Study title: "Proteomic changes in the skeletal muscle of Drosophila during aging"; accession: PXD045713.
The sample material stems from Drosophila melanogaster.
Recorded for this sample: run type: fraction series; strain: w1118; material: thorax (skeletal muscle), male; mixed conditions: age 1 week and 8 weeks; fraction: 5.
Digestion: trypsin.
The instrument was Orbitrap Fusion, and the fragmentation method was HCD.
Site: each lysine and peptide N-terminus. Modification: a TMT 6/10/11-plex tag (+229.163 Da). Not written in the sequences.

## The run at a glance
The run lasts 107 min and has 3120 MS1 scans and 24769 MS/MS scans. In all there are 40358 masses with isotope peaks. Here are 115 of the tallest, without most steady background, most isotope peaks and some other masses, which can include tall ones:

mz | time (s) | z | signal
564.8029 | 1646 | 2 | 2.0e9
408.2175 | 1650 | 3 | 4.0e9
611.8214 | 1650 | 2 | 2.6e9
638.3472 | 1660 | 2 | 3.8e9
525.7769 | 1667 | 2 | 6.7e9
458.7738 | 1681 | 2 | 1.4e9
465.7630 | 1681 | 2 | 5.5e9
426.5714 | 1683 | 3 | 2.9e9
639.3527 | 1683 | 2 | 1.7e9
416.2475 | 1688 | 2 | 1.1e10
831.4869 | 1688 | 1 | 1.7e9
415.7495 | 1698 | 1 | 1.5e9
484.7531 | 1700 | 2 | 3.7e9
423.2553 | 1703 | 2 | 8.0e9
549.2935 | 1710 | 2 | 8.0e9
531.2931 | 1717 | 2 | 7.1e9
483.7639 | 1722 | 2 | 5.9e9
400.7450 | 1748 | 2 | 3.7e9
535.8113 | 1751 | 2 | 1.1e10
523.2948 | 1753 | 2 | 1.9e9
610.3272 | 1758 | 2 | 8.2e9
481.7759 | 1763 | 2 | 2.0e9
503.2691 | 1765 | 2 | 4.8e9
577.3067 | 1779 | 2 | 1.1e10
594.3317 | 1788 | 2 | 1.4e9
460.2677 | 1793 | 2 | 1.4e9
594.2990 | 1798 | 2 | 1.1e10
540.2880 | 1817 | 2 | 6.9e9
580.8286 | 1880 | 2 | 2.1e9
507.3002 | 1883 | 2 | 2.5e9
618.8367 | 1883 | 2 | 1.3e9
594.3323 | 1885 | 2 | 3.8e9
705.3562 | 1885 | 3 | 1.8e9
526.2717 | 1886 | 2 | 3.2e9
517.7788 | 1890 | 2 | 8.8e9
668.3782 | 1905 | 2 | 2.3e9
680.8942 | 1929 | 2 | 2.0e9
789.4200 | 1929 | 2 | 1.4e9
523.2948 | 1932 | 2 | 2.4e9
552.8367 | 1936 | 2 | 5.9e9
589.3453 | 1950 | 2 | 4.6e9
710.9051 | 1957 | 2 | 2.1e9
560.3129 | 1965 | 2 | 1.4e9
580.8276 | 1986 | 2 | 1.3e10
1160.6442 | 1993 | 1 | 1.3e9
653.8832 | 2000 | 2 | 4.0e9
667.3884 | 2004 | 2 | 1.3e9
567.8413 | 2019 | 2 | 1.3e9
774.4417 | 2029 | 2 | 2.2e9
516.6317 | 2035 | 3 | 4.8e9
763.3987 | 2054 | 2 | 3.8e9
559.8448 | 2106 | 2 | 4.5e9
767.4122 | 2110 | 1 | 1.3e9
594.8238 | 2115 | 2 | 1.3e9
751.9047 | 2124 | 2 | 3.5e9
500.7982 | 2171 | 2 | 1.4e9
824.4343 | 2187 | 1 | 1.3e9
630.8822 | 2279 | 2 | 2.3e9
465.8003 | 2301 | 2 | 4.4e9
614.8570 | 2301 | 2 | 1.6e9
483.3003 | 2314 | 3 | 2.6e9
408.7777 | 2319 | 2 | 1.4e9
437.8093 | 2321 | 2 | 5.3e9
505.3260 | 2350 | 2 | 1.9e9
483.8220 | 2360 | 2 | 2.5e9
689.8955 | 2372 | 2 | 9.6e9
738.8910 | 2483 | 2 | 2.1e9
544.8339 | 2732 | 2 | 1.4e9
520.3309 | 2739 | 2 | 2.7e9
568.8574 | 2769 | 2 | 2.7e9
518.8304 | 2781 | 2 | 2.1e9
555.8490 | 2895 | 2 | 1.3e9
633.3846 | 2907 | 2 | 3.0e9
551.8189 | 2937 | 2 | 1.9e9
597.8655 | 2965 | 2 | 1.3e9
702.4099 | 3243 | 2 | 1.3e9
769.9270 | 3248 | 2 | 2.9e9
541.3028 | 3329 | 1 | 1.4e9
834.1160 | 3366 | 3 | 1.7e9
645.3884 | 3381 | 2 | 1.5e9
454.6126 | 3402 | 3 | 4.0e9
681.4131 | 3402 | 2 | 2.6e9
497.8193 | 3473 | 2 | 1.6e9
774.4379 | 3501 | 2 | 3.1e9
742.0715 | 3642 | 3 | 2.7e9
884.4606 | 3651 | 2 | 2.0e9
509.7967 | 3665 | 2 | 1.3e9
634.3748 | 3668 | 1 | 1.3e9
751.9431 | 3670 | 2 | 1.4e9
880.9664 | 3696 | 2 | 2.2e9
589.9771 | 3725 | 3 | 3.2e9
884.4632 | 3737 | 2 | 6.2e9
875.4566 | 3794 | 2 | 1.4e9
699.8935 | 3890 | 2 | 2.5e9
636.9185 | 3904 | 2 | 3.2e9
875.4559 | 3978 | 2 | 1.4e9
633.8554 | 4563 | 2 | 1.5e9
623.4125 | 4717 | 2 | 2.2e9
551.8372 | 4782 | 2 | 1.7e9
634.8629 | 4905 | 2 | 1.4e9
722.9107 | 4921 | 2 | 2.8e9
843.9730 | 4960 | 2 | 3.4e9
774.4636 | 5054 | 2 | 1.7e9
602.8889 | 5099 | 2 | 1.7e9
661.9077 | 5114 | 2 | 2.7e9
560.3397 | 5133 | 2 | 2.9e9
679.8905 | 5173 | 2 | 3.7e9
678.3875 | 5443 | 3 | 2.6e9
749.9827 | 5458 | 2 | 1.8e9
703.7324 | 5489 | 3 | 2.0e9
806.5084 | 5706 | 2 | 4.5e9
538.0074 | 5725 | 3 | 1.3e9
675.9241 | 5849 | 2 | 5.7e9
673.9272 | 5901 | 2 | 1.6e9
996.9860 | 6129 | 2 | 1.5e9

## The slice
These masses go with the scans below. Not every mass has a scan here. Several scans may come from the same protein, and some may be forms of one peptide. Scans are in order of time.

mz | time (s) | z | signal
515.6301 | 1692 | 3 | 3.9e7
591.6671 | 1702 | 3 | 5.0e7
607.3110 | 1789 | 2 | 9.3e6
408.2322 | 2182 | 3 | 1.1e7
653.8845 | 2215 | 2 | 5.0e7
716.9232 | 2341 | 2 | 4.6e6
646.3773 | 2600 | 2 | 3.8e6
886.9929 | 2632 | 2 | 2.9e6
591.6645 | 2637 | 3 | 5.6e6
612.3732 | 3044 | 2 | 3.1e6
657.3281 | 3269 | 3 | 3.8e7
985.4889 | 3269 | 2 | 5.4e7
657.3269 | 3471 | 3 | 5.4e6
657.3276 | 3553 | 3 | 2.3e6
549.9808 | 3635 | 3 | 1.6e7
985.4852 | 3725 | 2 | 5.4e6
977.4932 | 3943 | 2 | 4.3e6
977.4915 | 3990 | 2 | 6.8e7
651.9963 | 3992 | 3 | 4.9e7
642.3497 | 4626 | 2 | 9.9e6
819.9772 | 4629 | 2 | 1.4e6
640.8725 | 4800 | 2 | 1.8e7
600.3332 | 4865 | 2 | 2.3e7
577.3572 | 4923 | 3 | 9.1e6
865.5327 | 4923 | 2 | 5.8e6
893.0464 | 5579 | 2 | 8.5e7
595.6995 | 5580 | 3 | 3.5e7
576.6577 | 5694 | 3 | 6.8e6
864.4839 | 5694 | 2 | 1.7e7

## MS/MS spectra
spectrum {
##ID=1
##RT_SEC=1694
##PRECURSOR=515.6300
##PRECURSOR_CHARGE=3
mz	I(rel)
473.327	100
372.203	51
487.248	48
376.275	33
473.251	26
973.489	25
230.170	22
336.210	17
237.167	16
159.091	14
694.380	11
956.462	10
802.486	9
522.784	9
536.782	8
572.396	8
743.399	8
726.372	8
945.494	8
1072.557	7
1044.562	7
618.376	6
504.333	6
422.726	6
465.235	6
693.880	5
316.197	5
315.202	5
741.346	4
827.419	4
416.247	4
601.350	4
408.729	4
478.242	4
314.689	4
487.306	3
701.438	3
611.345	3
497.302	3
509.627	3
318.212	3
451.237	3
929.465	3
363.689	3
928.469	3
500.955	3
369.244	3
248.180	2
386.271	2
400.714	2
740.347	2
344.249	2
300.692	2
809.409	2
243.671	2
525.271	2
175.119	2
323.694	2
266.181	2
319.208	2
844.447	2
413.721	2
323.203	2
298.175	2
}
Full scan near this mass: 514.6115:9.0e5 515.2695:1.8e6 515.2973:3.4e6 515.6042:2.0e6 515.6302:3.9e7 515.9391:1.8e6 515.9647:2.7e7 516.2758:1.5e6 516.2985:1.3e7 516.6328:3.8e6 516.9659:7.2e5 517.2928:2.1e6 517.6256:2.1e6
Candidate: RQNDTEVPK
Est. probability: 99%
Ion assignments:
* 376.275 = y1
* 473.327 = y2
* 237.167 = y2++
* 572.396 = y3
* 701.438 = y4
* 802.486 = y5
* 386.271 = b1
* 314.689 = b3++
* 743.399 = b4
* 372.203 = b4++
* 844.447 = b5
* 422.726 = b5++
* 973.489 = b6
* 487.248 = b6++
* 1072.557 = b7
* 536.782 = b7++
* 497.302 = b2-NH3
* 611.345 = b3-NH3
* 726.372 = b4-NH3
* 363.689 = b4-NH3++
* 827.419 = b5-NH3
* 413.721 = b5-H2O++
* 956.462 = b6-NH3
* 478.242 = b6-H2O++
* 945.494 = a6
* 1044.562 = a7
* 509.627 = prec-H2O+++
* 230.170 = tag ion

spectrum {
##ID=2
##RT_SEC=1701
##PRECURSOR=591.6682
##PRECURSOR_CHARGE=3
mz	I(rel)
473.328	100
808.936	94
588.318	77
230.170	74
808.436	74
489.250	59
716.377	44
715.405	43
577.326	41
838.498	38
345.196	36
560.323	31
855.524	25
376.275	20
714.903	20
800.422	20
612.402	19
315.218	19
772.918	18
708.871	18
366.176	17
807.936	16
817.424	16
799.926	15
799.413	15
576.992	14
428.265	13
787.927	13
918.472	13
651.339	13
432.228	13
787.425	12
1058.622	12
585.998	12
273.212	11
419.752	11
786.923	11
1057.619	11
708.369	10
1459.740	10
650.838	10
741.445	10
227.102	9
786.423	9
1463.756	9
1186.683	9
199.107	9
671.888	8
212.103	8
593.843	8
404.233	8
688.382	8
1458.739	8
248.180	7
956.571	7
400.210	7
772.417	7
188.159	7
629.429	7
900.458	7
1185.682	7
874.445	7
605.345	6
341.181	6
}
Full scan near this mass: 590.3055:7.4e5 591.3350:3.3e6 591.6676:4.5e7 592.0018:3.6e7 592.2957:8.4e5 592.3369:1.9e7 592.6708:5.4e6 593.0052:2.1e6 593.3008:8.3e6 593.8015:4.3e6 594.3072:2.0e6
Candidate: DSGVQTTPERPK
Est. probability: 99%
Ion assignments:
* 376.275 = y1
* 473.328 = y2
* 629.429 = y3
* 315.218 = y3++
* 855.524 = y5
* 428.265 = y5++
* 956.571 = y6
* 1057.619 = y7
* 1185.682 = y8
* 714.903 = y11++
* 345.196 = b1
* 432.228 = b2
* 489.250 = b3
* 588.318 = b4
* 716.377 = b5
* 817.424 = b6
* 918.472 = b7
* 650.838 = b10++
* 612.402 = y3-NH3
* 741.445 = y4-NH3
* 838.498 = y5-NH3
* 419.752 = y5-NH3++
* 799.413 = b6-H2O
* 900.458 = b7-H2O
* 404.233 = a2
* 560.323 = a4
* 688.382 = a5
* 199.107 = TP internal
* 227.102 = PE internal
* 230.170 = tag ion
* 651.339 = b10++ M+1
* 1058.622 = y7 M+1
* 1186.683 = y8 M+1

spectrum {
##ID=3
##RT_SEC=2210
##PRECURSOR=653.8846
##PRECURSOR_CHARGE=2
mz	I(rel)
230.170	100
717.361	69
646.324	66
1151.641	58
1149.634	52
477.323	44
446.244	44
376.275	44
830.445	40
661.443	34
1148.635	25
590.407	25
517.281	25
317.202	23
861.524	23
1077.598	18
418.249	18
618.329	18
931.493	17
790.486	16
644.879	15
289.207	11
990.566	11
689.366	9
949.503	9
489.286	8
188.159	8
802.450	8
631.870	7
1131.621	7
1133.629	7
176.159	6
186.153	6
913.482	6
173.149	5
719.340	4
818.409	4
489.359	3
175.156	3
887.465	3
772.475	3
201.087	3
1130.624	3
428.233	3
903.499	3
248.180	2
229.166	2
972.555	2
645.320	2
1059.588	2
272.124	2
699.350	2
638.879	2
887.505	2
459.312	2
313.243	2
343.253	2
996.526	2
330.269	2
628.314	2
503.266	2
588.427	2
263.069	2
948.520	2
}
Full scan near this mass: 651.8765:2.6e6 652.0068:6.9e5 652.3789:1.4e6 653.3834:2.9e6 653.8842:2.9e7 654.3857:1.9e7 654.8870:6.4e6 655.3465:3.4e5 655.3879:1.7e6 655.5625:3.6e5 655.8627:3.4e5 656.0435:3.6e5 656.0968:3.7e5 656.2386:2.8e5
Candidate: SEAEALTK
Est. probability: 99%
Ion assignments:
* 376.275 = y1
* 477.323 = y2
* 590.407 = y3
* 661.443 = y4
* 790.486 = y5
* 861.524 = y6
* 990.566 = y7
* 317.202 = b1
* 446.244 = b2
* 517.281 = b3
* 646.324 = b4
* 717.361 = b5
* 830.445 = b6
* 931.493 = b7
* 459.312 = y2-H2O
* 772.475 = y5-H2O
* 972.555 = y7-H2O
* 428.233 = b2-H2O
* 628.314 = b4-H2O
* 699.350 = b5-H2O
* 913.482 = b7-H2O
* 289.207 = a1
* 418.249 = a2
* 489.286 = a3
* 618.329 = a4
* 689.366 = a5
* 802.450 = a6
* 903.499 = a7
* 644.879 = prec-H2O++
* 201.087 = EA internal
* 272.124 = AEA internal
* 230.170 = tag ion

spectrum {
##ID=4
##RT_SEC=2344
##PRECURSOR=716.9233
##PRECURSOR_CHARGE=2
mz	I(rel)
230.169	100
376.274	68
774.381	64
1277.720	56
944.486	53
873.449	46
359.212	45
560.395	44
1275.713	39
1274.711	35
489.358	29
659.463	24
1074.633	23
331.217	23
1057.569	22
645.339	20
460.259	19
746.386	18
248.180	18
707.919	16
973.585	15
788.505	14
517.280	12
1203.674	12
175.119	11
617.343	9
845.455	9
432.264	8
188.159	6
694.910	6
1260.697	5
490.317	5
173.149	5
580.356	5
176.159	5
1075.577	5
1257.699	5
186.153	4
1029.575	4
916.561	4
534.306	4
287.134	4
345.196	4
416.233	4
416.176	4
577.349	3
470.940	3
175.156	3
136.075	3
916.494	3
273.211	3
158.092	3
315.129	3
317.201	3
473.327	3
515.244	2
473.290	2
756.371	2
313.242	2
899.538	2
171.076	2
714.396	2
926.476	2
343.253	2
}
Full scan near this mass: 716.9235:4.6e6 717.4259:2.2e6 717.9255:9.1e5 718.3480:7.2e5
Candidate: ETGQEVAIK
Est. probability: 99%
Ion assignments:
* 376.274 = y1
* 489.358 = y2
* 560.395 = y3
* 659.463 = y4
* 788.505 = y5
* 916.561 = y6
* 973.585 = y7
* 1074.633 = y8
* 359.212 = b1
* 460.259 = b2
* 517.280 = b3
* 645.339 = b4
* 774.381 = b5
* 873.449 = b6
* 944.486 = b7
* 1057.569 = b8
* 899.538 = y6-NH3
* 756.371 = b5-H2O
* 926.476 = b7-H2O
* 331.217 = a1
* 432.264 = a2
* 617.343 = a4
* 746.386 = a5
* 845.455 = a6
* 916.494 = a7
* 1029.575 = a8
* 707.919 = prec-H2O++
* 287.134 = TGQ internal
* 315.129 = GQE internal
* 416.176 = TGQE internal
* 230.169 = tag ion

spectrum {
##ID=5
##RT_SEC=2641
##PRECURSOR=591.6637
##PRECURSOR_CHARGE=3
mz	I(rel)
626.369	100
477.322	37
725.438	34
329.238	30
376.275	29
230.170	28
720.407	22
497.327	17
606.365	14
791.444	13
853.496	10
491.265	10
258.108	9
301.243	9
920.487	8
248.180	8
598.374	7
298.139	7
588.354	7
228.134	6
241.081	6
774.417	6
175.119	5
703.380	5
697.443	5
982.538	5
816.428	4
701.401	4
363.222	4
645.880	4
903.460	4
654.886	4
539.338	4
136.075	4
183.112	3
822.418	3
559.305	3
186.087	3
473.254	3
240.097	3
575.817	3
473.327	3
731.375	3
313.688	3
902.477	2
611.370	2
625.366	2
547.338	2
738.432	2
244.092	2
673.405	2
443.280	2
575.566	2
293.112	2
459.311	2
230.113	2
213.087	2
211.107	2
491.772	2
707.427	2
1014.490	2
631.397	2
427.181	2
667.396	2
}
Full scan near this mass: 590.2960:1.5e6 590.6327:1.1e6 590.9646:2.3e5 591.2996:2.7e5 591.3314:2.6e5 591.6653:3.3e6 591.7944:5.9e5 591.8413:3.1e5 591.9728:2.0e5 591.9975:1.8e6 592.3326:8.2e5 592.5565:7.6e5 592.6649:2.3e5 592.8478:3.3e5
Candidate: VPAEVQEANETK
Est. probability: 99%
Ion assignments:
* 376.275 = y1
* 477.322 = y2
* 606.365 = y3
* 720.407 = y4
* 791.444 = y5
* 920.487 = y6
* 329.238 = b1
* 497.327 = b3
* 626.369 = b4
* 725.438 = b5
* 853.496 = b6
* 982.538 = b7
* 459.311 = y2-H2O
* 588.354 = y3-H2O
* 703.380 = y4-NH3
* 774.417 = y5-NH3
* 902.477 = y6-H2O
* 903.460 = y6-NH3
* 707.427 = b5-H2O
* 301.243 = a1
* 598.374 = a4
* 697.443 = a5
* 186.087 = AN internal
* 228.134 = VQ internal
* 230.113 = QE-CO internal
* 240.097 = QE-H2O internal
* 244.092 = NE internal
* 258.108 = QE internal
* 298.139 = PAE internal
* 230.170 = tag ion

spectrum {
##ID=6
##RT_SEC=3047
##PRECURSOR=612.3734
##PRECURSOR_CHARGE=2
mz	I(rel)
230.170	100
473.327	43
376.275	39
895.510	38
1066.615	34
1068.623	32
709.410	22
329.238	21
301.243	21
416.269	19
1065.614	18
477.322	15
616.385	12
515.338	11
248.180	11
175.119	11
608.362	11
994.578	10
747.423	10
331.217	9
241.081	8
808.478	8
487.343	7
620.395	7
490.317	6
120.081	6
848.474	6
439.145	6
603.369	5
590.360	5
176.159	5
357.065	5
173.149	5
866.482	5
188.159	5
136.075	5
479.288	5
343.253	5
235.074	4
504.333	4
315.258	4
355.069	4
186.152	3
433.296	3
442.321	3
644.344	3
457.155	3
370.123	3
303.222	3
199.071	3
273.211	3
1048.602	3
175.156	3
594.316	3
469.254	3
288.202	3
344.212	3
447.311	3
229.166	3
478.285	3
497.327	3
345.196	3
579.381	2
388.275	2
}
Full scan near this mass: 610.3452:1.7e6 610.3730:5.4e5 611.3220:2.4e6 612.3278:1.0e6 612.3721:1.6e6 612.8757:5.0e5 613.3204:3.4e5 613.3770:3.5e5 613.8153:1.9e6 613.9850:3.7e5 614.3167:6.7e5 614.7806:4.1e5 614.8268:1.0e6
Candidate: VSVTMTK
Est. probability: 99%
Ion assignments:
* 376.275 = y1
* 477.322 = y2
* 608.362 = y3
* 709.410 = y4
* 808.478 = y5
* 895.510 = y6
* 329.238 = b1
* 416.269 = b2
* 515.338 = b3
* 616.385 = b4
* 747.423 = b5
* 848.474 = b6
* 497.327 = b3-H2O
* 301.243 = a1
* 388.275 = a2
* 487.343 = a3
* 603.369 = prec-H2O++
* 230.170 = tag ion

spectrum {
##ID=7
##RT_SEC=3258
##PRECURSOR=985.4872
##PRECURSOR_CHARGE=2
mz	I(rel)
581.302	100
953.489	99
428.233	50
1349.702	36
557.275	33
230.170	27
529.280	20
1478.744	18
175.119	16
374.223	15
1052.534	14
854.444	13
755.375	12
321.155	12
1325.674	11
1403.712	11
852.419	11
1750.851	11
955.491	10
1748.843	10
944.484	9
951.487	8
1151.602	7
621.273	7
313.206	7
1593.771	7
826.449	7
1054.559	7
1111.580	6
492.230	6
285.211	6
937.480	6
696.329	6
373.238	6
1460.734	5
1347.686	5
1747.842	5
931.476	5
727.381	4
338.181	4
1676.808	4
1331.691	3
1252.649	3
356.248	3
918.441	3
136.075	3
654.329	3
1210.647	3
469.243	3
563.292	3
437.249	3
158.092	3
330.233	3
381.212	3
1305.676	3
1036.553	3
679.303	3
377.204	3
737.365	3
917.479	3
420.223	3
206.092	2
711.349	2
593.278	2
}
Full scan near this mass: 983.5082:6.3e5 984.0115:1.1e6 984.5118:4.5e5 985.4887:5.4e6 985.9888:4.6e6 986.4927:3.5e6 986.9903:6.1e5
Candidate: M(ox)DEPTVTVGVDGSVYR
Est. probability: 99%
Ion assignments:
* 175.119 = y1
* 338.181 = y2
* 437.249 = y3
* 581.302 = y5
* 696.329 = y6
* 852.419 = y8
* 951.487 = y9
* 1052.534 = y10
* 1151.602 = y11
* 1252.649 = y12
* 1349.702 = y13
* 1478.744 = y14
* 1593.771 = y15
* 377.204 = b1
* 492.230 = b2
* 621.273 = b3
* 918.441 = b6
* 158.092 = y1-NH3
* 321.155 = y2-NH3
* 420.223 = y3-NH3
* 563.292 = y5-H2O
* 679.303 = y6-NH3
* 1331.691 = y13-H2O
* 1460.734 = y14-H2O
* 428.233 = b2-CH4SO
* 557.275 = b3-CH4SO
* 654.329 = b4-CH4SO
* 755.375 = b5-CH4SO
* 854.444 = b6-CH4SO
* 955.491 = b7-CH4SO
* 1054.559 = b8-CH4SO
* 1111.580 = b9-CH4SO
* 1210.647 = b10-CH4SO
* 1325.674 = b11-CH4SO
* 593.278 = a3
* 953.489 = prec-CH4SO++
* 136.075 = immonium Y
* 230.170 = tag ion

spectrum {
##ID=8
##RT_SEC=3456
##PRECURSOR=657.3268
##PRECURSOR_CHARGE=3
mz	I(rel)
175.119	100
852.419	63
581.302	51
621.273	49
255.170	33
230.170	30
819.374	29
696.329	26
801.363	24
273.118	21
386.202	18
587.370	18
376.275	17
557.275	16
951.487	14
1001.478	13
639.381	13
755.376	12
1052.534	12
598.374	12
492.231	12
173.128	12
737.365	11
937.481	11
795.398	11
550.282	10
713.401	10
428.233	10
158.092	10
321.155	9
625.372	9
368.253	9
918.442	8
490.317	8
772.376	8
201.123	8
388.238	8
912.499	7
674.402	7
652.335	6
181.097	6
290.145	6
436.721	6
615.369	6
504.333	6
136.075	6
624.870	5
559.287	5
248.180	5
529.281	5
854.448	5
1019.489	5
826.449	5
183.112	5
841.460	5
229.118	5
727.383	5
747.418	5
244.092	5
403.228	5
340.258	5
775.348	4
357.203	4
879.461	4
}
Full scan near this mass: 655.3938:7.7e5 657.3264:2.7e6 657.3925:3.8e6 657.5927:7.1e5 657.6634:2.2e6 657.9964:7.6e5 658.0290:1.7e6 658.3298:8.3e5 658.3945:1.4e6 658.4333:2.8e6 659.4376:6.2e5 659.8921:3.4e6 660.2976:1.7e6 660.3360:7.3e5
The same neutral mass as scan 7, at another charge, but 3 min later. Recurring here: scan 7's b3, b6, y1, y5, y6, y8, y9 and y10.
Candidate: M(ox)DEPTVTVGVDGSVYR
Est. probability: 99%
Ion assignments:
* 175.119 = y1
* 581.302 = y5
* 696.329 = y6
* 795.398 = y7
* 852.419 = y8
* 951.487 = y9
* 1052.534 = y10
* 492.231 = b2
* 621.273 = b3
* 819.374 = b5
* 918.442 = b6
* 1019.489 = b7
* 158.092 = y1-NH3
* 321.155 = y2-NH3
* 428.233 = b2-CH4SO
* 557.275 = b3-CH4SO
* 755.376 = b5-CH4SO
* 801.363 = b5-H2O
* 854.448 = b6-CH4SO
* 1001.478 = b7-H2O
* 173.128 = TV-CO internal
* 183.112 = TV-H2O internal
* 201.123 = TV internal
* 136.075 = immonium Y
* 230.170 = tag ion

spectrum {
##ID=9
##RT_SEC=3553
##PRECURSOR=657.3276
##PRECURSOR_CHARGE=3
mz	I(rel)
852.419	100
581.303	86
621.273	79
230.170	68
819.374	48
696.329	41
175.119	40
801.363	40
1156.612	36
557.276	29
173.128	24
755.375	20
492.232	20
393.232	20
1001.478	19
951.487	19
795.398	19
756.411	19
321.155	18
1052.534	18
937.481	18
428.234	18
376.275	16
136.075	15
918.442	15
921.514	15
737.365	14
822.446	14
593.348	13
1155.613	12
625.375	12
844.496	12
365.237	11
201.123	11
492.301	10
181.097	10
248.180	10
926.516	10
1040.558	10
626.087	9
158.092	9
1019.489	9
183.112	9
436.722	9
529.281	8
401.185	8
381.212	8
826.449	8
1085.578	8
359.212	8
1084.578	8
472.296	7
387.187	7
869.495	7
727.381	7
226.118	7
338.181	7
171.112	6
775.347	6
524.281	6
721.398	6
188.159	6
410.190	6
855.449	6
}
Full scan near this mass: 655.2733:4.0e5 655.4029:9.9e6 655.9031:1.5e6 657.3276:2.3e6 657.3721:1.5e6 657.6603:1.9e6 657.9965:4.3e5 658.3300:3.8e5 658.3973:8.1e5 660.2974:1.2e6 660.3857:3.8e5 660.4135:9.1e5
Same neutral mass as scan 7, in a different charge state, but 5 min later. Recurring here: scan 7's b6, y1, y2, y5, y6, y8, y9 and y10.
Candidate: M(ox)DEPTVTVGVDGSVYR
Est. probability: 99%
Ion assignments:
* 175.119 = y1
* 338.181 = y2
* 524.281 = y4
* 581.303 = y5
* 696.329 = y6
* 795.398 = y7
* 852.419 = y8
* 951.487 = y9
* 1052.534 = y10
* 492.232 = b2
* 621.273 = b3
* 819.374 = b5
* 918.442 = b6
* 1019.489 = b7
* 158.092 = y1-NH3
* 321.155 = y2-NH3
* 428.234 = b2-CH4SO
* 557.276 = b3-CH4SO
* 755.375 = b5-CH4SO
* 801.363 = b5-H2O
* 1001.478 = b7-H2O
* 173.128 = TV-CO internal
* 183.112 = TV-H2O internal
* 201.123 = TV internal
* 136.075 = immonium Y
* 230.170 = tag ion
Apparently also in the isolation window: YVTYLGNVR/2 at m/z 657.37, with b2 492.301, b3 593.348, y6 721.398, b4 756.411, y7 822.446, b5 869.495, y8 921.514, b6 926.516, b7 1040.558

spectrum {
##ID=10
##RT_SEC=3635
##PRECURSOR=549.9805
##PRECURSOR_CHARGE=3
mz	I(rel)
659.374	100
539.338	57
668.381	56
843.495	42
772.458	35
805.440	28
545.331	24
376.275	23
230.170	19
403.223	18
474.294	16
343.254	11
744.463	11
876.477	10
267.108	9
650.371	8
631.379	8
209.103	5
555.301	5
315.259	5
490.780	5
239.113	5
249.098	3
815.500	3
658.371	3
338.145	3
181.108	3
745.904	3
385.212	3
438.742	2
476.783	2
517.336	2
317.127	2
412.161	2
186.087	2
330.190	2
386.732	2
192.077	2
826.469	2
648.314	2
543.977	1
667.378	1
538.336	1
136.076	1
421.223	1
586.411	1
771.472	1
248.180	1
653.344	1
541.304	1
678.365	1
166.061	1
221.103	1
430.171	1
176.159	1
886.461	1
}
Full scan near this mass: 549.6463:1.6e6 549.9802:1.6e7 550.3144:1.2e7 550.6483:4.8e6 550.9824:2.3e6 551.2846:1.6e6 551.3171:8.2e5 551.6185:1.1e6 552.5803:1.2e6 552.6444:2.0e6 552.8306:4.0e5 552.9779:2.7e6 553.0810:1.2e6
Candidate: IMANIAHEYK
Est. probability: 99%
Ion assignments:
* 376.275 = y1
* 539.338 = y2
* 668.381 = y3
* 805.440 = y4
* 403.223 = y4++
* 876.477 = y5
* 438.742 = y5++
* 653.344 = y9++
* 343.254 = b1
* 474.294 = b2
* 545.331 = b3
* 659.374 = b4
* 772.458 = b5
* 843.495 = b6
* 490.780 = b7++
* 555.301 = b8++
* 650.371 = y3-H2O
* 826.469 = b6-NH3
* 315.259 = a1
* 517.336 = a3
* 631.379 = a4
* 744.463 = a5
* 815.500 = a6
* 543.977 = prec-H2O+++
* 181.108 = AH-CO internal
* 186.087 = AN internal
* 209.103 = AH internal
* 239.113 = HE-CO internal
* 249.098 = HE-H2O internal
* 267.108 = HE internal
* 317.127 = MAN internal
* 338.145 = AHE internal
* 412.161 = HEY-H2O internal
* 430.171 = HEY internal
* 136.076 = immonium Y
* 230.170 = tag ion

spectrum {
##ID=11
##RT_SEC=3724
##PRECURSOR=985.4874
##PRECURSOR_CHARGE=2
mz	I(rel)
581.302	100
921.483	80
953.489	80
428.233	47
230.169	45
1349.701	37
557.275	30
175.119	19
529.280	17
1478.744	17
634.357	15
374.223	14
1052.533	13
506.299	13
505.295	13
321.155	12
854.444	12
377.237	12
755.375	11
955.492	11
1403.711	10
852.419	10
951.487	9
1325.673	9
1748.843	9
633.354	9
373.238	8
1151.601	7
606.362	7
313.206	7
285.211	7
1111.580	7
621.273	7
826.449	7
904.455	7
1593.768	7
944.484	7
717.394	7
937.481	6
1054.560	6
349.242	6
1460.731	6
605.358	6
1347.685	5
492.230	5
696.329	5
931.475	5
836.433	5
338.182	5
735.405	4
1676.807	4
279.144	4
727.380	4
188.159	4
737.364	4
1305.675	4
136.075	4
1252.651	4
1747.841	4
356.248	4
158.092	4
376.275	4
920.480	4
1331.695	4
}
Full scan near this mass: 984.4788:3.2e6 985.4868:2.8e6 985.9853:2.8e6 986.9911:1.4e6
Same precursor as scan 7, but 8 min later. Shared peaks include that scan's y8, y9, y10, y11, y12, y13, y14 and y15.
Candidate: M(ox)DEPTVTVGVDGSVYR
Est. probability: 99%
Ion assignments:
* 175.119 = y1
* 338.182 = y2
* 581.302 = y5
* 696.329 = y6
* 852.419 = y8
* 951.487 = y9
* 1052.533 = y10
* 1151.601 = y11
* 1252.651 = y12
* 1349.701 = y13
* 1478.744 = y14
* 1593.768 = y15
* 492.230 = b2
* 621.273 = b3
* 158.092 = y1-NH3
* 321.155 = y2-NH3
* 1331.695 = y13-H2O
* 1460.731 = y14-H2O
* 428.233 = b2-CH4SO
* 557.275 = b3-CH4SO
* 755.375 = b5-CH4SO
* 854.444 = b6-CH4SO
* 955.492 = b7-CH4SO
* 1054.560 = b8-CH4SO
* 1111.580 = b9-CH4SO
* 1325.673 = b11-CH4SO
* 953.489 = prec-CH4SO++
* 136.075 = immonium Y
* 230.169 = tag ion

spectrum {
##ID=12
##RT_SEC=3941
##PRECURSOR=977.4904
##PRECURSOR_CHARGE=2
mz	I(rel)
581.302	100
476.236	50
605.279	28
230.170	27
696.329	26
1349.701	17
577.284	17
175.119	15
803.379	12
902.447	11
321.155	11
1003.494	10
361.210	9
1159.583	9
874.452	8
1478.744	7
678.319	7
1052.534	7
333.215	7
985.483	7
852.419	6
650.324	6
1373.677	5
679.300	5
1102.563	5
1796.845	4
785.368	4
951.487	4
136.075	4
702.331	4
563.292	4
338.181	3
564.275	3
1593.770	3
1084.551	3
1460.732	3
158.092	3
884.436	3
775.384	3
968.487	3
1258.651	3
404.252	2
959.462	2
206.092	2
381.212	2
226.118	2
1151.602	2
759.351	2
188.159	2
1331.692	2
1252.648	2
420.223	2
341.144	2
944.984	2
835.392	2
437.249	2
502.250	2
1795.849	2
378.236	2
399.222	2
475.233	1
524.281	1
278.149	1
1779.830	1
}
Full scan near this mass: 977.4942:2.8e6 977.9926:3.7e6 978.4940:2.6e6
Relative to scan 8, this peptide measures about 15.99 Da lighter. Recurring here: that scan's y1, y5, y6, y8, y9 and y10. Shifted by that mass: that scan's b2 to 476.236, b3 to 605.279, b5 to 803.379, b6 to 902.447, b7 to 1003.494.
Candidate: MDEPTVTVGVDGSVYR
Est. probability: 99%
Ion assignments:
* 175.119 = y1
* 338.181 = y2
* 437.249 = y3
* 524.281 = y4
* 581.302 = y5
* 696.329 = y6
* 852.419 = y8
* 951.487 = y9
* 1052.534 = y10
* 1151.602 = y11
* 1252.648 = y12
* 1349.701 = y13
* 1478.744 = y14
* 1593.770 = y15
* 361.210 = b1
* 476.236 = b2
* 605.279 = b3
* 702.331 = b4
* 803.379 = b5
* 902.447 = b6
* 1003.494 = b7
* 1102.563 = b8
* 1159.583 = b9
* 1258.651 = b10
* 1373.677 = b11
* 158.092 = y1-NH3
* 321.155 = y2-NH3
* 420.223 = y3-NH3
* 563.292 = y5-H2O
* 564.275 = y5-NH3
* 678.319 = y6-H2O
* 679.300 = y6-NH3
* 835.392 = y8-NH3
* 1331.692 = y13-H2O
* 1460.732 = y14-H2O
* 785.368 = b5-H2O
* 884.436 = b6-H2O
* 985.483 = b7-H2O
* 1084.551 = b8-H2O
* 333.215 = a1
* 577.284 = a3
* 775.384 = a5
* 874.452 = a6
* 968.487 = prec-H2O++
* 399.222 = PTVT internal
* 136.075 = immonium Y
* 230.170 = tag ion

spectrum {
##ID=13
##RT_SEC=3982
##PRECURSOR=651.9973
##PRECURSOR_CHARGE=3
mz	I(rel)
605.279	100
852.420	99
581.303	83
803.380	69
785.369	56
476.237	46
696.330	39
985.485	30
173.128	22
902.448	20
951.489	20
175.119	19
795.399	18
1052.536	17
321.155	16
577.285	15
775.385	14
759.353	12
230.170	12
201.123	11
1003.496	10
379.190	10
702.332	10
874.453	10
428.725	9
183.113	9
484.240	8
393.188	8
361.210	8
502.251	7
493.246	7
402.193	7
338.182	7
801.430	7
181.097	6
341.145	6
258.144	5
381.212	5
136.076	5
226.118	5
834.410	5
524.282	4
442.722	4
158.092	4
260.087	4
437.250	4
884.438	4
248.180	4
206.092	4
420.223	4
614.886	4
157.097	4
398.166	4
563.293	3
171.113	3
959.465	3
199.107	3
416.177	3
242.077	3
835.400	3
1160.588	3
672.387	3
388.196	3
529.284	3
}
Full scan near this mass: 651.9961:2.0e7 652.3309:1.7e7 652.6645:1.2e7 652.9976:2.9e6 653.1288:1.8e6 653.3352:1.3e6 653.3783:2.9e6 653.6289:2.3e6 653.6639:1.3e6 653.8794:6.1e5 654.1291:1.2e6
The same neutral mass as scan 12, in a different charge state. Shared peaks include scan 12's y2, y3, y4, y5, y6, y8, y9 and y10.
Candidate: MDEPTVTVGVDGSVYR
Est. probability: 99%
Ion assignments:
* 175.119 = y1
* 338.182 = y2
* 437.250 = y3
* 524.282 = y4
* 581.303 = y5
* 696.330 = y6
* 795.399 = y7
* 852.420 = y8
* 951.489 = y9
* 1052.536 = y10
* 361.210 = b1
* 476.237 = b2
* 605.279 = b3
* 702.332 = b4
* 803.380 = b5
* 902.448 = b6
* 1003.496 = b7
* 158.092 = y1-NH3
* 321.155 = y2-NH3
* 420.223 = y3-NH3
* 563.293 = y5-H2O
* 834.410 = y8-H2O
* 835.400 = y8-NH3
* 785.369 = b5-H2O
* 884.438 = b6-H2O
* 985.485 = b7-H2O
* 577.285 = a3
* 775.385 = a5
* 874.453 = a6
* 157.097 = VG internal
* 171.113 = PT-CO internal
* 173.128 = TV-CO internal
* 181.097 = PT-H2O internal
* 183.113 = TV-H2O internal
* 199.107 = PT internal
* 201.123 = TV internal
* 242.077 = DGS-H2O internal
* 258.144 = TVG internal
* 260.087 = DGS internal
* 136.076 = immonium Y
* 230.170 = tag ion

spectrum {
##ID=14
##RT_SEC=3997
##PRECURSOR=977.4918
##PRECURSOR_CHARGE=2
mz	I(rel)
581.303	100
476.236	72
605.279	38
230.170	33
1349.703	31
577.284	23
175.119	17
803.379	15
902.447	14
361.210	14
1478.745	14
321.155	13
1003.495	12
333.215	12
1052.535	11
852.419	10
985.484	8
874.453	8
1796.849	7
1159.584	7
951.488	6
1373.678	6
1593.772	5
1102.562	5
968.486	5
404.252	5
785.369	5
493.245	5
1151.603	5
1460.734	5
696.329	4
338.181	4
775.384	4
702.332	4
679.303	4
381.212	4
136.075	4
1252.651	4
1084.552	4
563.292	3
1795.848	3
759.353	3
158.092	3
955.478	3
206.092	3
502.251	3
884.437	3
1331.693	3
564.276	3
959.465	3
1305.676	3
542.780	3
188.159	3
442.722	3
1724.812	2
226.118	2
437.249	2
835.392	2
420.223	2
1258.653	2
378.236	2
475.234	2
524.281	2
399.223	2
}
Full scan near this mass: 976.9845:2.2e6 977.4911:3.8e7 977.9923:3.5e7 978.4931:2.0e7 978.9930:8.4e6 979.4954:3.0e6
The same neutral mass as scan 13, in a different charge state and at about the same time. Shared peaks include scan 13's y2, y3, y4, y5, y6, y8, y9 and y10.
Candidate: MDEPTVTVGVDGSVYR
Est. probability: 99%
Ion assignments:
* 175.119 = y1
* 338.181 = y2
* 437.249 = y3
* 524.281 = y4
* 581.303 = y5
* 696.329 = y6
* 852.419 = y8
* 951.488 = y9
* 1052.535 = y10
* 1151.603 = y11
* 1252.651 = y12
* 1349.703 = y13
* 1478.745 = y14
* 1593.772 = y15
* 361.210 = b1
* 476.236 = b2
* 605.279 = b3
* 702.332 = b4
* 803.379 = b5
* 902.447 = b6
* 1003.495 = b7
* 1102.562 = b8
* 1159.584 = b9
* 1258.653 = b10
* 1373.678 = b11
* 158.092 = y1-NH3
* 321.155 = y2-NH3
* 420.223 = y3-NH3
* 563.292 = y5-H2O
* 564.276 = y5-NH3
* 679.303 = y6-NH3
* 835.392 = y8-NH3
* 1331.693 = y13-H2O
* 1460.734 = y14-H2O
* 785.369 = b5-H2O
* 884.437 = b6-H2O
* 985.484 = b7-H2O
* 1084.552 = b8-H2O
* 333.215 = a1
* 577.284 = a3
* 775.384 = a5
* 874.453 = a6
* 968.486 = prec-H2O++
* 399.223 = PTVT internal
* 136.075 = immonium Y
* 230.170 = tag ion

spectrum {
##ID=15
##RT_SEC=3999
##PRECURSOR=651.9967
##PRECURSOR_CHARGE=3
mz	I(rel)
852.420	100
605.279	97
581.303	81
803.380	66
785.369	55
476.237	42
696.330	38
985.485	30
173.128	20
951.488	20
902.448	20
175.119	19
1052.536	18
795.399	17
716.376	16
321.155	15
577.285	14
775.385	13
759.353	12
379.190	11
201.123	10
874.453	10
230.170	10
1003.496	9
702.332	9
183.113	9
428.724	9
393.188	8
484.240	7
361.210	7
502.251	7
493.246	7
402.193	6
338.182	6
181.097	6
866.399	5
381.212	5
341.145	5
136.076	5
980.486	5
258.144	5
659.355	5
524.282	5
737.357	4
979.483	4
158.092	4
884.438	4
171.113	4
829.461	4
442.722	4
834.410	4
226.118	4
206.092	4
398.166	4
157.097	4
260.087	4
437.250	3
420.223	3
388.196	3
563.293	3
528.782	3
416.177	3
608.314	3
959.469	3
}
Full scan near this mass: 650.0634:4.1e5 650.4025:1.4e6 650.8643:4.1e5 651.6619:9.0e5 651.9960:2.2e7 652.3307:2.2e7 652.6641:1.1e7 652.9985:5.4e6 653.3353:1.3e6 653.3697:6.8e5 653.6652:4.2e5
The same neutral mass as scan 14, in a different charge state and at about the same time. Shared peaks include that scan's y2, y3, y4, y5, y6, y8, y9 and y10.
Candidate: MDEPTVTVGVDGSVYR
Est. probability: 99%
Ion assignments:
* 175.119 = y1
* 338.182 = y2
* 437.250 = y3
* 524.282 = y4
* 581.303 = y5
* 696.330 = y6
* 795.399 = y7
* 852.420 = y8
* 951.488 = y9
* 1052.536 = y10
* 361.210 = b1
* 476.237 = b2
* 605.279 = b3
* 702.332 = b4
* 803.380 = b5
* 902.448 = b6
* 1003.496 = b7
* 158.092 = y1-NH3
* 321.155 = y2-NH3
* 420.223 = y3-NH3
* 563.293 = y5-H2O
* 834.410 = y8-H2O
* 785.369 = b5-H2O
* 884.438 = b6-H2O
* 985.485 = b7-H2O
* 577.285 = a3
* 775.385 = a5
* 874.453 = a6
* 157.097 = VG internal
* 173.128 = TV-CO internal
* 183.113 = TV-H2O internal
* 201.123 = TV internal
* 258.144 = TVG internal
* 260.087 = DGS internal
* 136.076 = immonium Y
* 230.170 = tag ion

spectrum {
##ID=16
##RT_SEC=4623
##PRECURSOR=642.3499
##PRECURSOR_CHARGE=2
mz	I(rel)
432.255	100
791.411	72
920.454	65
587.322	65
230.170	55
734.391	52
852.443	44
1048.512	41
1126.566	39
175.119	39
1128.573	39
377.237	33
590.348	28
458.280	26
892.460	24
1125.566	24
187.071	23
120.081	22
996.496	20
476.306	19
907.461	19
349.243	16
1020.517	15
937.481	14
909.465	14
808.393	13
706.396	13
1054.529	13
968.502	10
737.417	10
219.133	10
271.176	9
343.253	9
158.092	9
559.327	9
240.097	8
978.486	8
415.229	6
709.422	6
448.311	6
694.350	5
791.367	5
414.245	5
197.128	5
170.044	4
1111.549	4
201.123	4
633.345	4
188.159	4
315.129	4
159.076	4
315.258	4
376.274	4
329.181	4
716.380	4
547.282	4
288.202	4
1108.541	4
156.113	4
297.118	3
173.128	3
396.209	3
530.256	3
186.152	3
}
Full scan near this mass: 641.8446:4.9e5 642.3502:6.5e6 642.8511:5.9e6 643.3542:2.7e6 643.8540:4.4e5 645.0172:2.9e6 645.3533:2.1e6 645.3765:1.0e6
Candidate: FVNFDGSLR
Est. probability: 99%
Ion assignments:
* 175.119 = y1
* 288.202 = y2
* 432.255 = y4
* 547.282 = y5
* 694.350 = y6
* 808.393 = y7
* 907.461 = y8
* 377.237 = b1
* 476.306 = b2
* 590.348 = b3
* 737.417 = b4
* 852.443 = b5
* 909.465 = b6
* 996.496 = b7
* 158.092 = y1-NH3
* 271.176 = y2-NH3
* 414.245 = y4-H2O
* 415.229 = y4-NH3
* 530.256 = y5-NH3
* 791.367 = y7-NH3
* 978.486 = b7-H2O
* 349.243 = a1
* 448.311 = a2
* 709.422 = a4
* 968.502 = a7
* 633.345 = prec-H2O++
* 120.081 = immonium F
* 230.170 = tag ion

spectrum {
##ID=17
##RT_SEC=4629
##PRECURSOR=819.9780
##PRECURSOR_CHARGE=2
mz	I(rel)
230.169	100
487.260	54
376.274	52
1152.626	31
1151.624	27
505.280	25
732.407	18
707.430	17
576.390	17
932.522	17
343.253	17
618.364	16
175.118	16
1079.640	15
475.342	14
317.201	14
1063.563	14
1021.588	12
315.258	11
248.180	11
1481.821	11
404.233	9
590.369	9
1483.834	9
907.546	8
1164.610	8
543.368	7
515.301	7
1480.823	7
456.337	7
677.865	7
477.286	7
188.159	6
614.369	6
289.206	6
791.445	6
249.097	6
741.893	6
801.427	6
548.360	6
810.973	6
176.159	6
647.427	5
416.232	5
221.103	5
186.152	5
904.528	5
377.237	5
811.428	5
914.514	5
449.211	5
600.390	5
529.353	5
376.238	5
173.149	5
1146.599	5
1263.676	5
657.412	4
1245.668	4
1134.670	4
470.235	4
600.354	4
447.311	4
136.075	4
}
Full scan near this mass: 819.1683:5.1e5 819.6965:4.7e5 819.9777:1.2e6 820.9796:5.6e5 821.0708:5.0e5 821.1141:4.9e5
Candidate: SSTINSLMTVK
Est. probability: 99%
Ion assignments:
* 376.274 = y1
* 475.342 = y2
* 576.390 = y3
* 707.430 = y4
* 907.546 = y6
* 1021.588 = y7
* 1134.670 = y8
* 317.201 = b1
* 404.233 = b2
* 505.280 = b3
* 618.364 = b4
* 732.407 = b5
* 932.522 = b7
* 1063.563 = b8
* 1164.610 = b9
* 1263.676 = b10
* 600.354 = b4-H2O
* 801.427 = b6-H2O
* 914.514 = b7-H2O
* 1146.599 = b9-H2O
* 1245.668 = b10-H2O
* 289.206 = a1
* 376.238 = a2
* 477.286 = a3
* 590.369 = a4
* 904.528 = a7
* 810.973 = prec-H2O++
* 230.169 = tag ion

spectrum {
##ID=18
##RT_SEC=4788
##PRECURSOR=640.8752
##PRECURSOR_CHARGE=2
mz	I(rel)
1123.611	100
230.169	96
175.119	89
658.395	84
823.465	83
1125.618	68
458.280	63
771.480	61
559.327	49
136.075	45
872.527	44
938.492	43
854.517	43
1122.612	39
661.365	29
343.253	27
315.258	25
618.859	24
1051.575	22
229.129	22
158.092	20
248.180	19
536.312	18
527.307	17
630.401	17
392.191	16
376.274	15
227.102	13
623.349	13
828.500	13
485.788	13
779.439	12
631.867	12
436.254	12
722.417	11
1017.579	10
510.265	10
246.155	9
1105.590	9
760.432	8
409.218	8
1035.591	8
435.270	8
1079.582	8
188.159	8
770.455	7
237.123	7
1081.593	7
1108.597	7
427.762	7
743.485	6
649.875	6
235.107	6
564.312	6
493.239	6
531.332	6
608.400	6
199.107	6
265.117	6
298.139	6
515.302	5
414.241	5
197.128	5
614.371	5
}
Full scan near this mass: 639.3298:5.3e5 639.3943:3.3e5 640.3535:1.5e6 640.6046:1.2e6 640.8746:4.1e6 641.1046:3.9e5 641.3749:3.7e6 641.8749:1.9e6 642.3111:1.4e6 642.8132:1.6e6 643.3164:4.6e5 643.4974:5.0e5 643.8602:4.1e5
Candidate: LDTVLTYAR
Est. probability: 99%
Ion assignments:
* 175.119 = y1
* 246.155 = y2
* 409.218 = y3
* 510.265 = y4
* 623.349 = y5
* 722.417 = y6
* 823.465 = y7
* 938.492 = y8
* 343.253 = b1
* 458.280 = b2
* 559.327 = b3
* 658.395 = b4
* 771.480 = b5
* 872.527 = b6
* 1035.591 = b7
* 158.092 = y1-NH3
* 229.129 = y2-NH3
* 392.191 = y3-NH3
* 493.239 = y4-NH3
* 854.517 = b6-H2O
* 1017.579 = b7-H2O
* 315.258 = a1
* 531.332 = a3
* 630.401 = a4
* 743.485 = a5
* 631.867 = prec-H2O++
* 235.107 = YA internal
* 237.123 = TY-CO internal
* 265.117 = TY internal
* 136.075 = immonium Y
* 230.169 = tag ion

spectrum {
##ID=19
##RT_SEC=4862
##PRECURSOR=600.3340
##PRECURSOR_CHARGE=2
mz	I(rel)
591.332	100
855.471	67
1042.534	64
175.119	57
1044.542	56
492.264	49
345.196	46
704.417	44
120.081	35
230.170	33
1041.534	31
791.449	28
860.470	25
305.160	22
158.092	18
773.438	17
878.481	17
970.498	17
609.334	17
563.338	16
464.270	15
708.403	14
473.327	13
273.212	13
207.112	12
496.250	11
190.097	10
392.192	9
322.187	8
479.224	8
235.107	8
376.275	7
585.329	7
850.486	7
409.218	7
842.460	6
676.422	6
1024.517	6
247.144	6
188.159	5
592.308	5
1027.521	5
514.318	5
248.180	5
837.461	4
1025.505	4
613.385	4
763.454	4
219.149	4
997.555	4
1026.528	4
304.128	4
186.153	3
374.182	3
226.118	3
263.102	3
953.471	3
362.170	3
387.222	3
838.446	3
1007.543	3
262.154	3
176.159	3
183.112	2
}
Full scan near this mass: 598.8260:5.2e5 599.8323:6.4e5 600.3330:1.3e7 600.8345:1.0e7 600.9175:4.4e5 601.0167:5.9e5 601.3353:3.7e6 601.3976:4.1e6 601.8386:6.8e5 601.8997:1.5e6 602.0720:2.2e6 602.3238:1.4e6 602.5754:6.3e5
Candidate: DFVLSSFR
Est. probability: 99%
Ion assignments:
* 175.119 = y1
* 322.187 = y2
* 409.218 = y3
* 496.250 = y4
* 609.334 = y5
* 708.403 = y6
* 855.471 = y7
* 345.196 = b1
* 492.264 = b2
* 591.332 = b3
* 704.417 = b4
* 791.449 = b5
* 878.481 = b6
* 158.092 = y1-NH3
* 305.160 = y2-NH3
* 392.192 = y3-NH3
* 479.224 = y4-NH3
* 592.308 = y5-NH3
* 837.461 = y7-H2O
* 838.446 = y7-NH3
* 773.438 = b5-H2O
* 860.470 = b6-H2O
* 1007.543 = b7-H2O
* 464.270 = a2
* 563.338 = a3
* 676.422 = a4
* 763.454 = a5
* 850.486 = a6
* 207.112 = SF-CO internal
* 219.149 = FV-CO internal
* 235.107 = SF internal
* 247.144 = FV internal
* 387.222 = VLSS internal
* 120.081 = immonium F
* 230.170 = tag ion

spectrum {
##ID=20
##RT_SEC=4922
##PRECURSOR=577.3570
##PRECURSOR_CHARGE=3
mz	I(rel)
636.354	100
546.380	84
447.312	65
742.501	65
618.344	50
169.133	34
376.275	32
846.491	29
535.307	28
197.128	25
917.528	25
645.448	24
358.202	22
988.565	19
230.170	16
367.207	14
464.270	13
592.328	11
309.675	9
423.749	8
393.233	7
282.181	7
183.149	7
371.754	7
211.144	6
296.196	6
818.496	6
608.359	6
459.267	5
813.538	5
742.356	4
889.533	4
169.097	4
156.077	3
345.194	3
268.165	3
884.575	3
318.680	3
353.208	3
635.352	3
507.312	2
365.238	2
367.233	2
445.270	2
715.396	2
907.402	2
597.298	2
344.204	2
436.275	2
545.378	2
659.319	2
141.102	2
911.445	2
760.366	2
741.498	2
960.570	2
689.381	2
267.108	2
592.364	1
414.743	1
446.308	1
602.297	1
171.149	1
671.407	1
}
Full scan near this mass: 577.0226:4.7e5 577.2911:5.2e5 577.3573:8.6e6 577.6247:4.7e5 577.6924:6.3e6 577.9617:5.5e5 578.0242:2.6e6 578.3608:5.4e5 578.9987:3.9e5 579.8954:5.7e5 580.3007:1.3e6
Candidate: YAATPLAAPVVAK
Est. probability: 99%
Ion assignments:
* 376.275 = y1
* 447.312 = y2
* 546.380 = y3
* 645.448 = y4
* 742.501 = y5
* 371.754 = y5++
* 813.538 = y6
* 884.575 = y7
* 393.233 = b1
* 464.270 = b2
* 535.307 = b3
* 636.354 = b4
* 846.491 = b6
* 917.528 = b7
* 988.565 = b8
* 618.344 = b4-H2O
* 715.396 = b5-H2O
* 365.238 = a1
* 436.275 = a2
* 507.312 = a3
* 608.359 = a4
* 818.496 = a6
* 889.533 = a7
* 960.570 = a8
* 141.102 = AP-CO internal
* 169.097 = AP internal
* 169.133 = PV-CO internal
* 183.149 = PL-CO internal
* 197.128 = PV internal
* 211.144 = PL internal
* 268.165 = APV internal
* 282.181 = PLA internal
* 296.196 = PVV internal
* 367.233 = APVV internal
* 230.170 = tag ion

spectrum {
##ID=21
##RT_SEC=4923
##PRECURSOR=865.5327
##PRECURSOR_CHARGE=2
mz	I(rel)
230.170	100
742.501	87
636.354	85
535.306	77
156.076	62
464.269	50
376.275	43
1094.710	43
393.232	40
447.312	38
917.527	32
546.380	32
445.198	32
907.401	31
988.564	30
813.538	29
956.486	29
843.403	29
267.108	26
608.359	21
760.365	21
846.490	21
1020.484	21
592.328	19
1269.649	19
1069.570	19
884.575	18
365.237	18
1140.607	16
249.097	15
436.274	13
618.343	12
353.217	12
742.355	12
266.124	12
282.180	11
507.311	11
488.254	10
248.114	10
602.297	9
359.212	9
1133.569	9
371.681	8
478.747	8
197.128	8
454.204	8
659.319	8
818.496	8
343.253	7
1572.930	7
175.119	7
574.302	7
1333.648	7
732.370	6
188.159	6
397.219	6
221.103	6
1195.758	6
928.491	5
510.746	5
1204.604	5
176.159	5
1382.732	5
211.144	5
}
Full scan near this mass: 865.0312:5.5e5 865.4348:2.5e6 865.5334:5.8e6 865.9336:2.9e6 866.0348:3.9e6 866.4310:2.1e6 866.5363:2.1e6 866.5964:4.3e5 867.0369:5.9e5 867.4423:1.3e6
Same neutral mass as scan 20, at another charge and at about the same time. Shared peaks include scan 20's b7, b8, y1, y2, y3, y5, y6 and y7.
Candidate: YAATPLAAPVVAK
Est. probability: 99%
Ion assignments:
* 376.275 = y1
* 447.312 = y2
* 546.380 = y3
* 742.501 = y5
* 813.538 = y6
* 884.575 = y7
* 1094.710 = y9
* 1195.758 = y10
* 393.232 = b1
* 464.269 = b2
* 535.306 = b3
* 636.354 = b4
* 846.490 = b6
* 917.527 = b7
* 988.564 = b8
* 618.343 = b4-H2O
* 365.237 = a1
* 436.274 = a2
* 507.311 = a3
* 608.359 = a4
* 818.496 = a6
* 197.128 = PV internal
* 211.144 = PL internal
* 282.180 = PLA internal
* 353.217 = PLAA internal
* 230.170 = tag ion

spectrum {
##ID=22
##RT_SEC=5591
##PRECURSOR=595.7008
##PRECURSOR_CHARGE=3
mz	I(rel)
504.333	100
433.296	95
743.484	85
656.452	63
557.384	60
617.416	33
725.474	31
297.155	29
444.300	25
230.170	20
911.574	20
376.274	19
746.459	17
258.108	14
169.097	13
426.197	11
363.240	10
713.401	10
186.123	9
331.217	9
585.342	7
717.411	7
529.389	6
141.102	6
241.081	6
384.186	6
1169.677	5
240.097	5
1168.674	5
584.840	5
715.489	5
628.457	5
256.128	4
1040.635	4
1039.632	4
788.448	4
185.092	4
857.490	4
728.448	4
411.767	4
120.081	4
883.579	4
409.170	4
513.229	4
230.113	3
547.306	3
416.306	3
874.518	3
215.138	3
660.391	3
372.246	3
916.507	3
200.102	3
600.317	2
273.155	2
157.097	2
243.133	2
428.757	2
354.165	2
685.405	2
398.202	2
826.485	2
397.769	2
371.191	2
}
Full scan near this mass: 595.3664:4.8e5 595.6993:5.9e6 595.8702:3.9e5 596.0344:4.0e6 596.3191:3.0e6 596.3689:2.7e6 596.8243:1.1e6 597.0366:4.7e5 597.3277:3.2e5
Candidate: TLLVSPAQELAGK
Est. probability: 99%
Ion assignments:
* 376.274 = y1
* 433.296 = y2
* 504.333 = y3
* 617.416 = y4
* 746.459 = y5
* 874.518 = y6
* 331.217 = b1
* 444.300 = b2
* 557.384 = b3
* 656.452 = b4
* 743.484 = b5
* 911.574 = b7
* 1039.632 = b8
* 1168.674 = b9
* 728.448 = y5-H2O
* 857.490 = y6-NH3
* 428.757 = y6-H2O++
* 725.474 = b5-H2O
* 416.306 = a2
* 529.389 = a3
* 628.457 = a4
* 715.489 = a5
* 883.579 = a7
* 141.102 = PA-CO internal
* 157.097 = SP-CO internal
* 169.097 = PA internal
* 185.092 = SP internal
* 200.102 = AQ internal
* 215.138 = EL-CO internal
* 230.113 = QE-CO internal
* 240.097 = QE-H2O internal
* 243.133 = EL internal
* 256.128 = SPA internal
* 258.108 = QE internal
* 297.155 = PAQ internal
* 371.191 = QEL internal
* 384.186 = SPAQ internal
* 426.197 = PAQE internal
* 230.170 = tag ion
* 1040.635 = b8 M+1
* 1169.677 = b9 M+1

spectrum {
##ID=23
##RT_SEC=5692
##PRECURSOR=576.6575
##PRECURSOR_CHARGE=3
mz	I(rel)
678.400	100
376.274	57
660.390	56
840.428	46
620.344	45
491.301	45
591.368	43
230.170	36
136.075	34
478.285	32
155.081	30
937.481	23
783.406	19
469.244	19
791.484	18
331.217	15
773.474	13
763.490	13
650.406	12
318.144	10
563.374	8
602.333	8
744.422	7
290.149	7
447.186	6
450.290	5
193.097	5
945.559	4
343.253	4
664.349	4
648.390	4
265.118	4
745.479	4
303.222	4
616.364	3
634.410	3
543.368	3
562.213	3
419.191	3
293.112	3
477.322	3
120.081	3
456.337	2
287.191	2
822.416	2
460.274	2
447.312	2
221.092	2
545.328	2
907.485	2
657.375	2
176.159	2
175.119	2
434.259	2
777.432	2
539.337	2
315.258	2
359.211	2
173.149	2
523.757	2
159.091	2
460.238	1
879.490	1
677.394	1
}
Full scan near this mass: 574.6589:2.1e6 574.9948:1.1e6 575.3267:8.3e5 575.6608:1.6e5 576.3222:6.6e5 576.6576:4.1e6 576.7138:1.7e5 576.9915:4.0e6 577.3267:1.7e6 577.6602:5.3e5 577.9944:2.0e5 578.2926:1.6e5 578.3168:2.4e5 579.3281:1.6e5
Candidate: TFLSIPGYEDK
Est. probability: 99%
Ion assignments:
* 376.274 = y1
* 491.301 = y2
* 620.344 = y3
* 783.406 = y4
* 840.428 = y5
* 937.481 = y6
* 469.244 = y6++
* 331.217 = b1
* 478.285 = b2
* 591.368 = b3
* 678.400 = b4
* 791.484 = b5
* 945.559 = b7
* 602.333 = y3-H2O
* 822.416 = y5-H2O
* 460.238 = y6-H2O++
* 460.274 = b2-H2O
* 660.390 = b4-H2O
* 773.474 = b5-H2O
* 303.222 = a1
* 450.290 = a2
* 563.374 = a3
* 650.406 = a4
* 763.490 = a5
* 155.081 = PG internal
* 193.097 = GY-CO internal
* 221.092 = GY internal
* 265.118 = YE-CO internal
* 293.112 = YE internal
* 318.144 = PGY internal
* 447.186 = PGYE internal
* 562.213 = PGYED internal
* 120.081 = immonium F
* 136.075 = immonium Y
* 230.170 = tag ion

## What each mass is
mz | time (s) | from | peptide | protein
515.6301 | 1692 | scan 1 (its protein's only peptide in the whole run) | RQNDTEVPK | Las (rests on one peptide)
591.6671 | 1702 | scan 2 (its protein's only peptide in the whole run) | DSGVQTTPERPK | Kank (rests on one peptide)
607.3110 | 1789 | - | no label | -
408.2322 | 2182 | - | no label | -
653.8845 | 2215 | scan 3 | SEAEALTK | ValRS
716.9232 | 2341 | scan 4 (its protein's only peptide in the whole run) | ETGQEVAIK | Nuak (rests on one peptide)
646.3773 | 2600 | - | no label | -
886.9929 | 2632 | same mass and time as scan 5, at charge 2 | VPAEVQEANETK | ValRS
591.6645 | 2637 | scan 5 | VPAEVQEANETK | ValRS
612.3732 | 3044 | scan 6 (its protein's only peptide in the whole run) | VSVTMTK | RE73786p (Q8IGK2) (rests on one peptide)
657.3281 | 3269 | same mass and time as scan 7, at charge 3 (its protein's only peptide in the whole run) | M(ox)DEPTVTVGVDGSVYR | Hex-A (rests on one peptide)
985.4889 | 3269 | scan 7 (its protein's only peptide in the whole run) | M(ox)DEPTVTVGVDGSVYR | Hex-A (rests on one peptide)
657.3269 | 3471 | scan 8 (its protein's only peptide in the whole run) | M(ox)DEPTVTVGVDGSVYR | Hex-A (rests on one peptide)
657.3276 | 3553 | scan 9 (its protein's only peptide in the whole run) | M(ox)DEPTVTVGVDGSVYR | Hex-A (rests on one peptide)
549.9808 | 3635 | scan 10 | IMANIAHEYK | Prosbeta5
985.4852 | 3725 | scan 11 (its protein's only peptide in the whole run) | M(ox)DEPTVTVGVDGSVYR | Hex-A (rests on one peptide)
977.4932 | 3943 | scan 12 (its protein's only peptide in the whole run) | MDEPTVTVGVDGSVYR | Hex-A (rests on one peptide)
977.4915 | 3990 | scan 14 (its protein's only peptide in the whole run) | MDEPTVTVGVDGSVYR | Hex-A (rests on one peptide)
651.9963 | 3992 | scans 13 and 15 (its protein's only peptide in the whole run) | MDEPTVTVGVDGSVYR | Hex-A (rests on one peptide)
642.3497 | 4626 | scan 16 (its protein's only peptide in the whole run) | FVNFDGSLR | Acox1 (rests on one peptide)
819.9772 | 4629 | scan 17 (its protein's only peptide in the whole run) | SSTINSLMTVK | Ns3 (rests on one peptide)
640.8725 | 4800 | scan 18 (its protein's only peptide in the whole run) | LDTVLTYAR | IP11040p (Q9VGF3) (rests on one peptide)
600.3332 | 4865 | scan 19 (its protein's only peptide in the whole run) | DFVLSSFR | DmRH5 (rests on one peptide)
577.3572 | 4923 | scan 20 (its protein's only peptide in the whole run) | YAATPLAAPVVAK | 825-Oak (rests on one peptide)
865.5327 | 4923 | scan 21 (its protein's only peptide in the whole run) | YAATPLAAPVVAK | 825-Oak (rests on one peptide)
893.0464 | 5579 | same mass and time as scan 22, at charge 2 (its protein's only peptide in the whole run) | TLLVSPAQELAGK | Hmu (rests on one peptide)
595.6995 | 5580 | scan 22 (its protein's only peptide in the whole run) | TLLVSPAQELAGK | Hmu (rests on one peptide)
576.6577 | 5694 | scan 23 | TFLSIPGYEDK | ValRS
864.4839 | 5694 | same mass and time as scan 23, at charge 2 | TFLSIPGYEDK | ValRS

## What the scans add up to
- Scans 3, 5 and 23: 3 peptides of Valine--tRNA ligase (ValRS, A0A0B4KF06). These scans cover residues 293-303, 557-564 and 1023-1034 of its 1055 residues.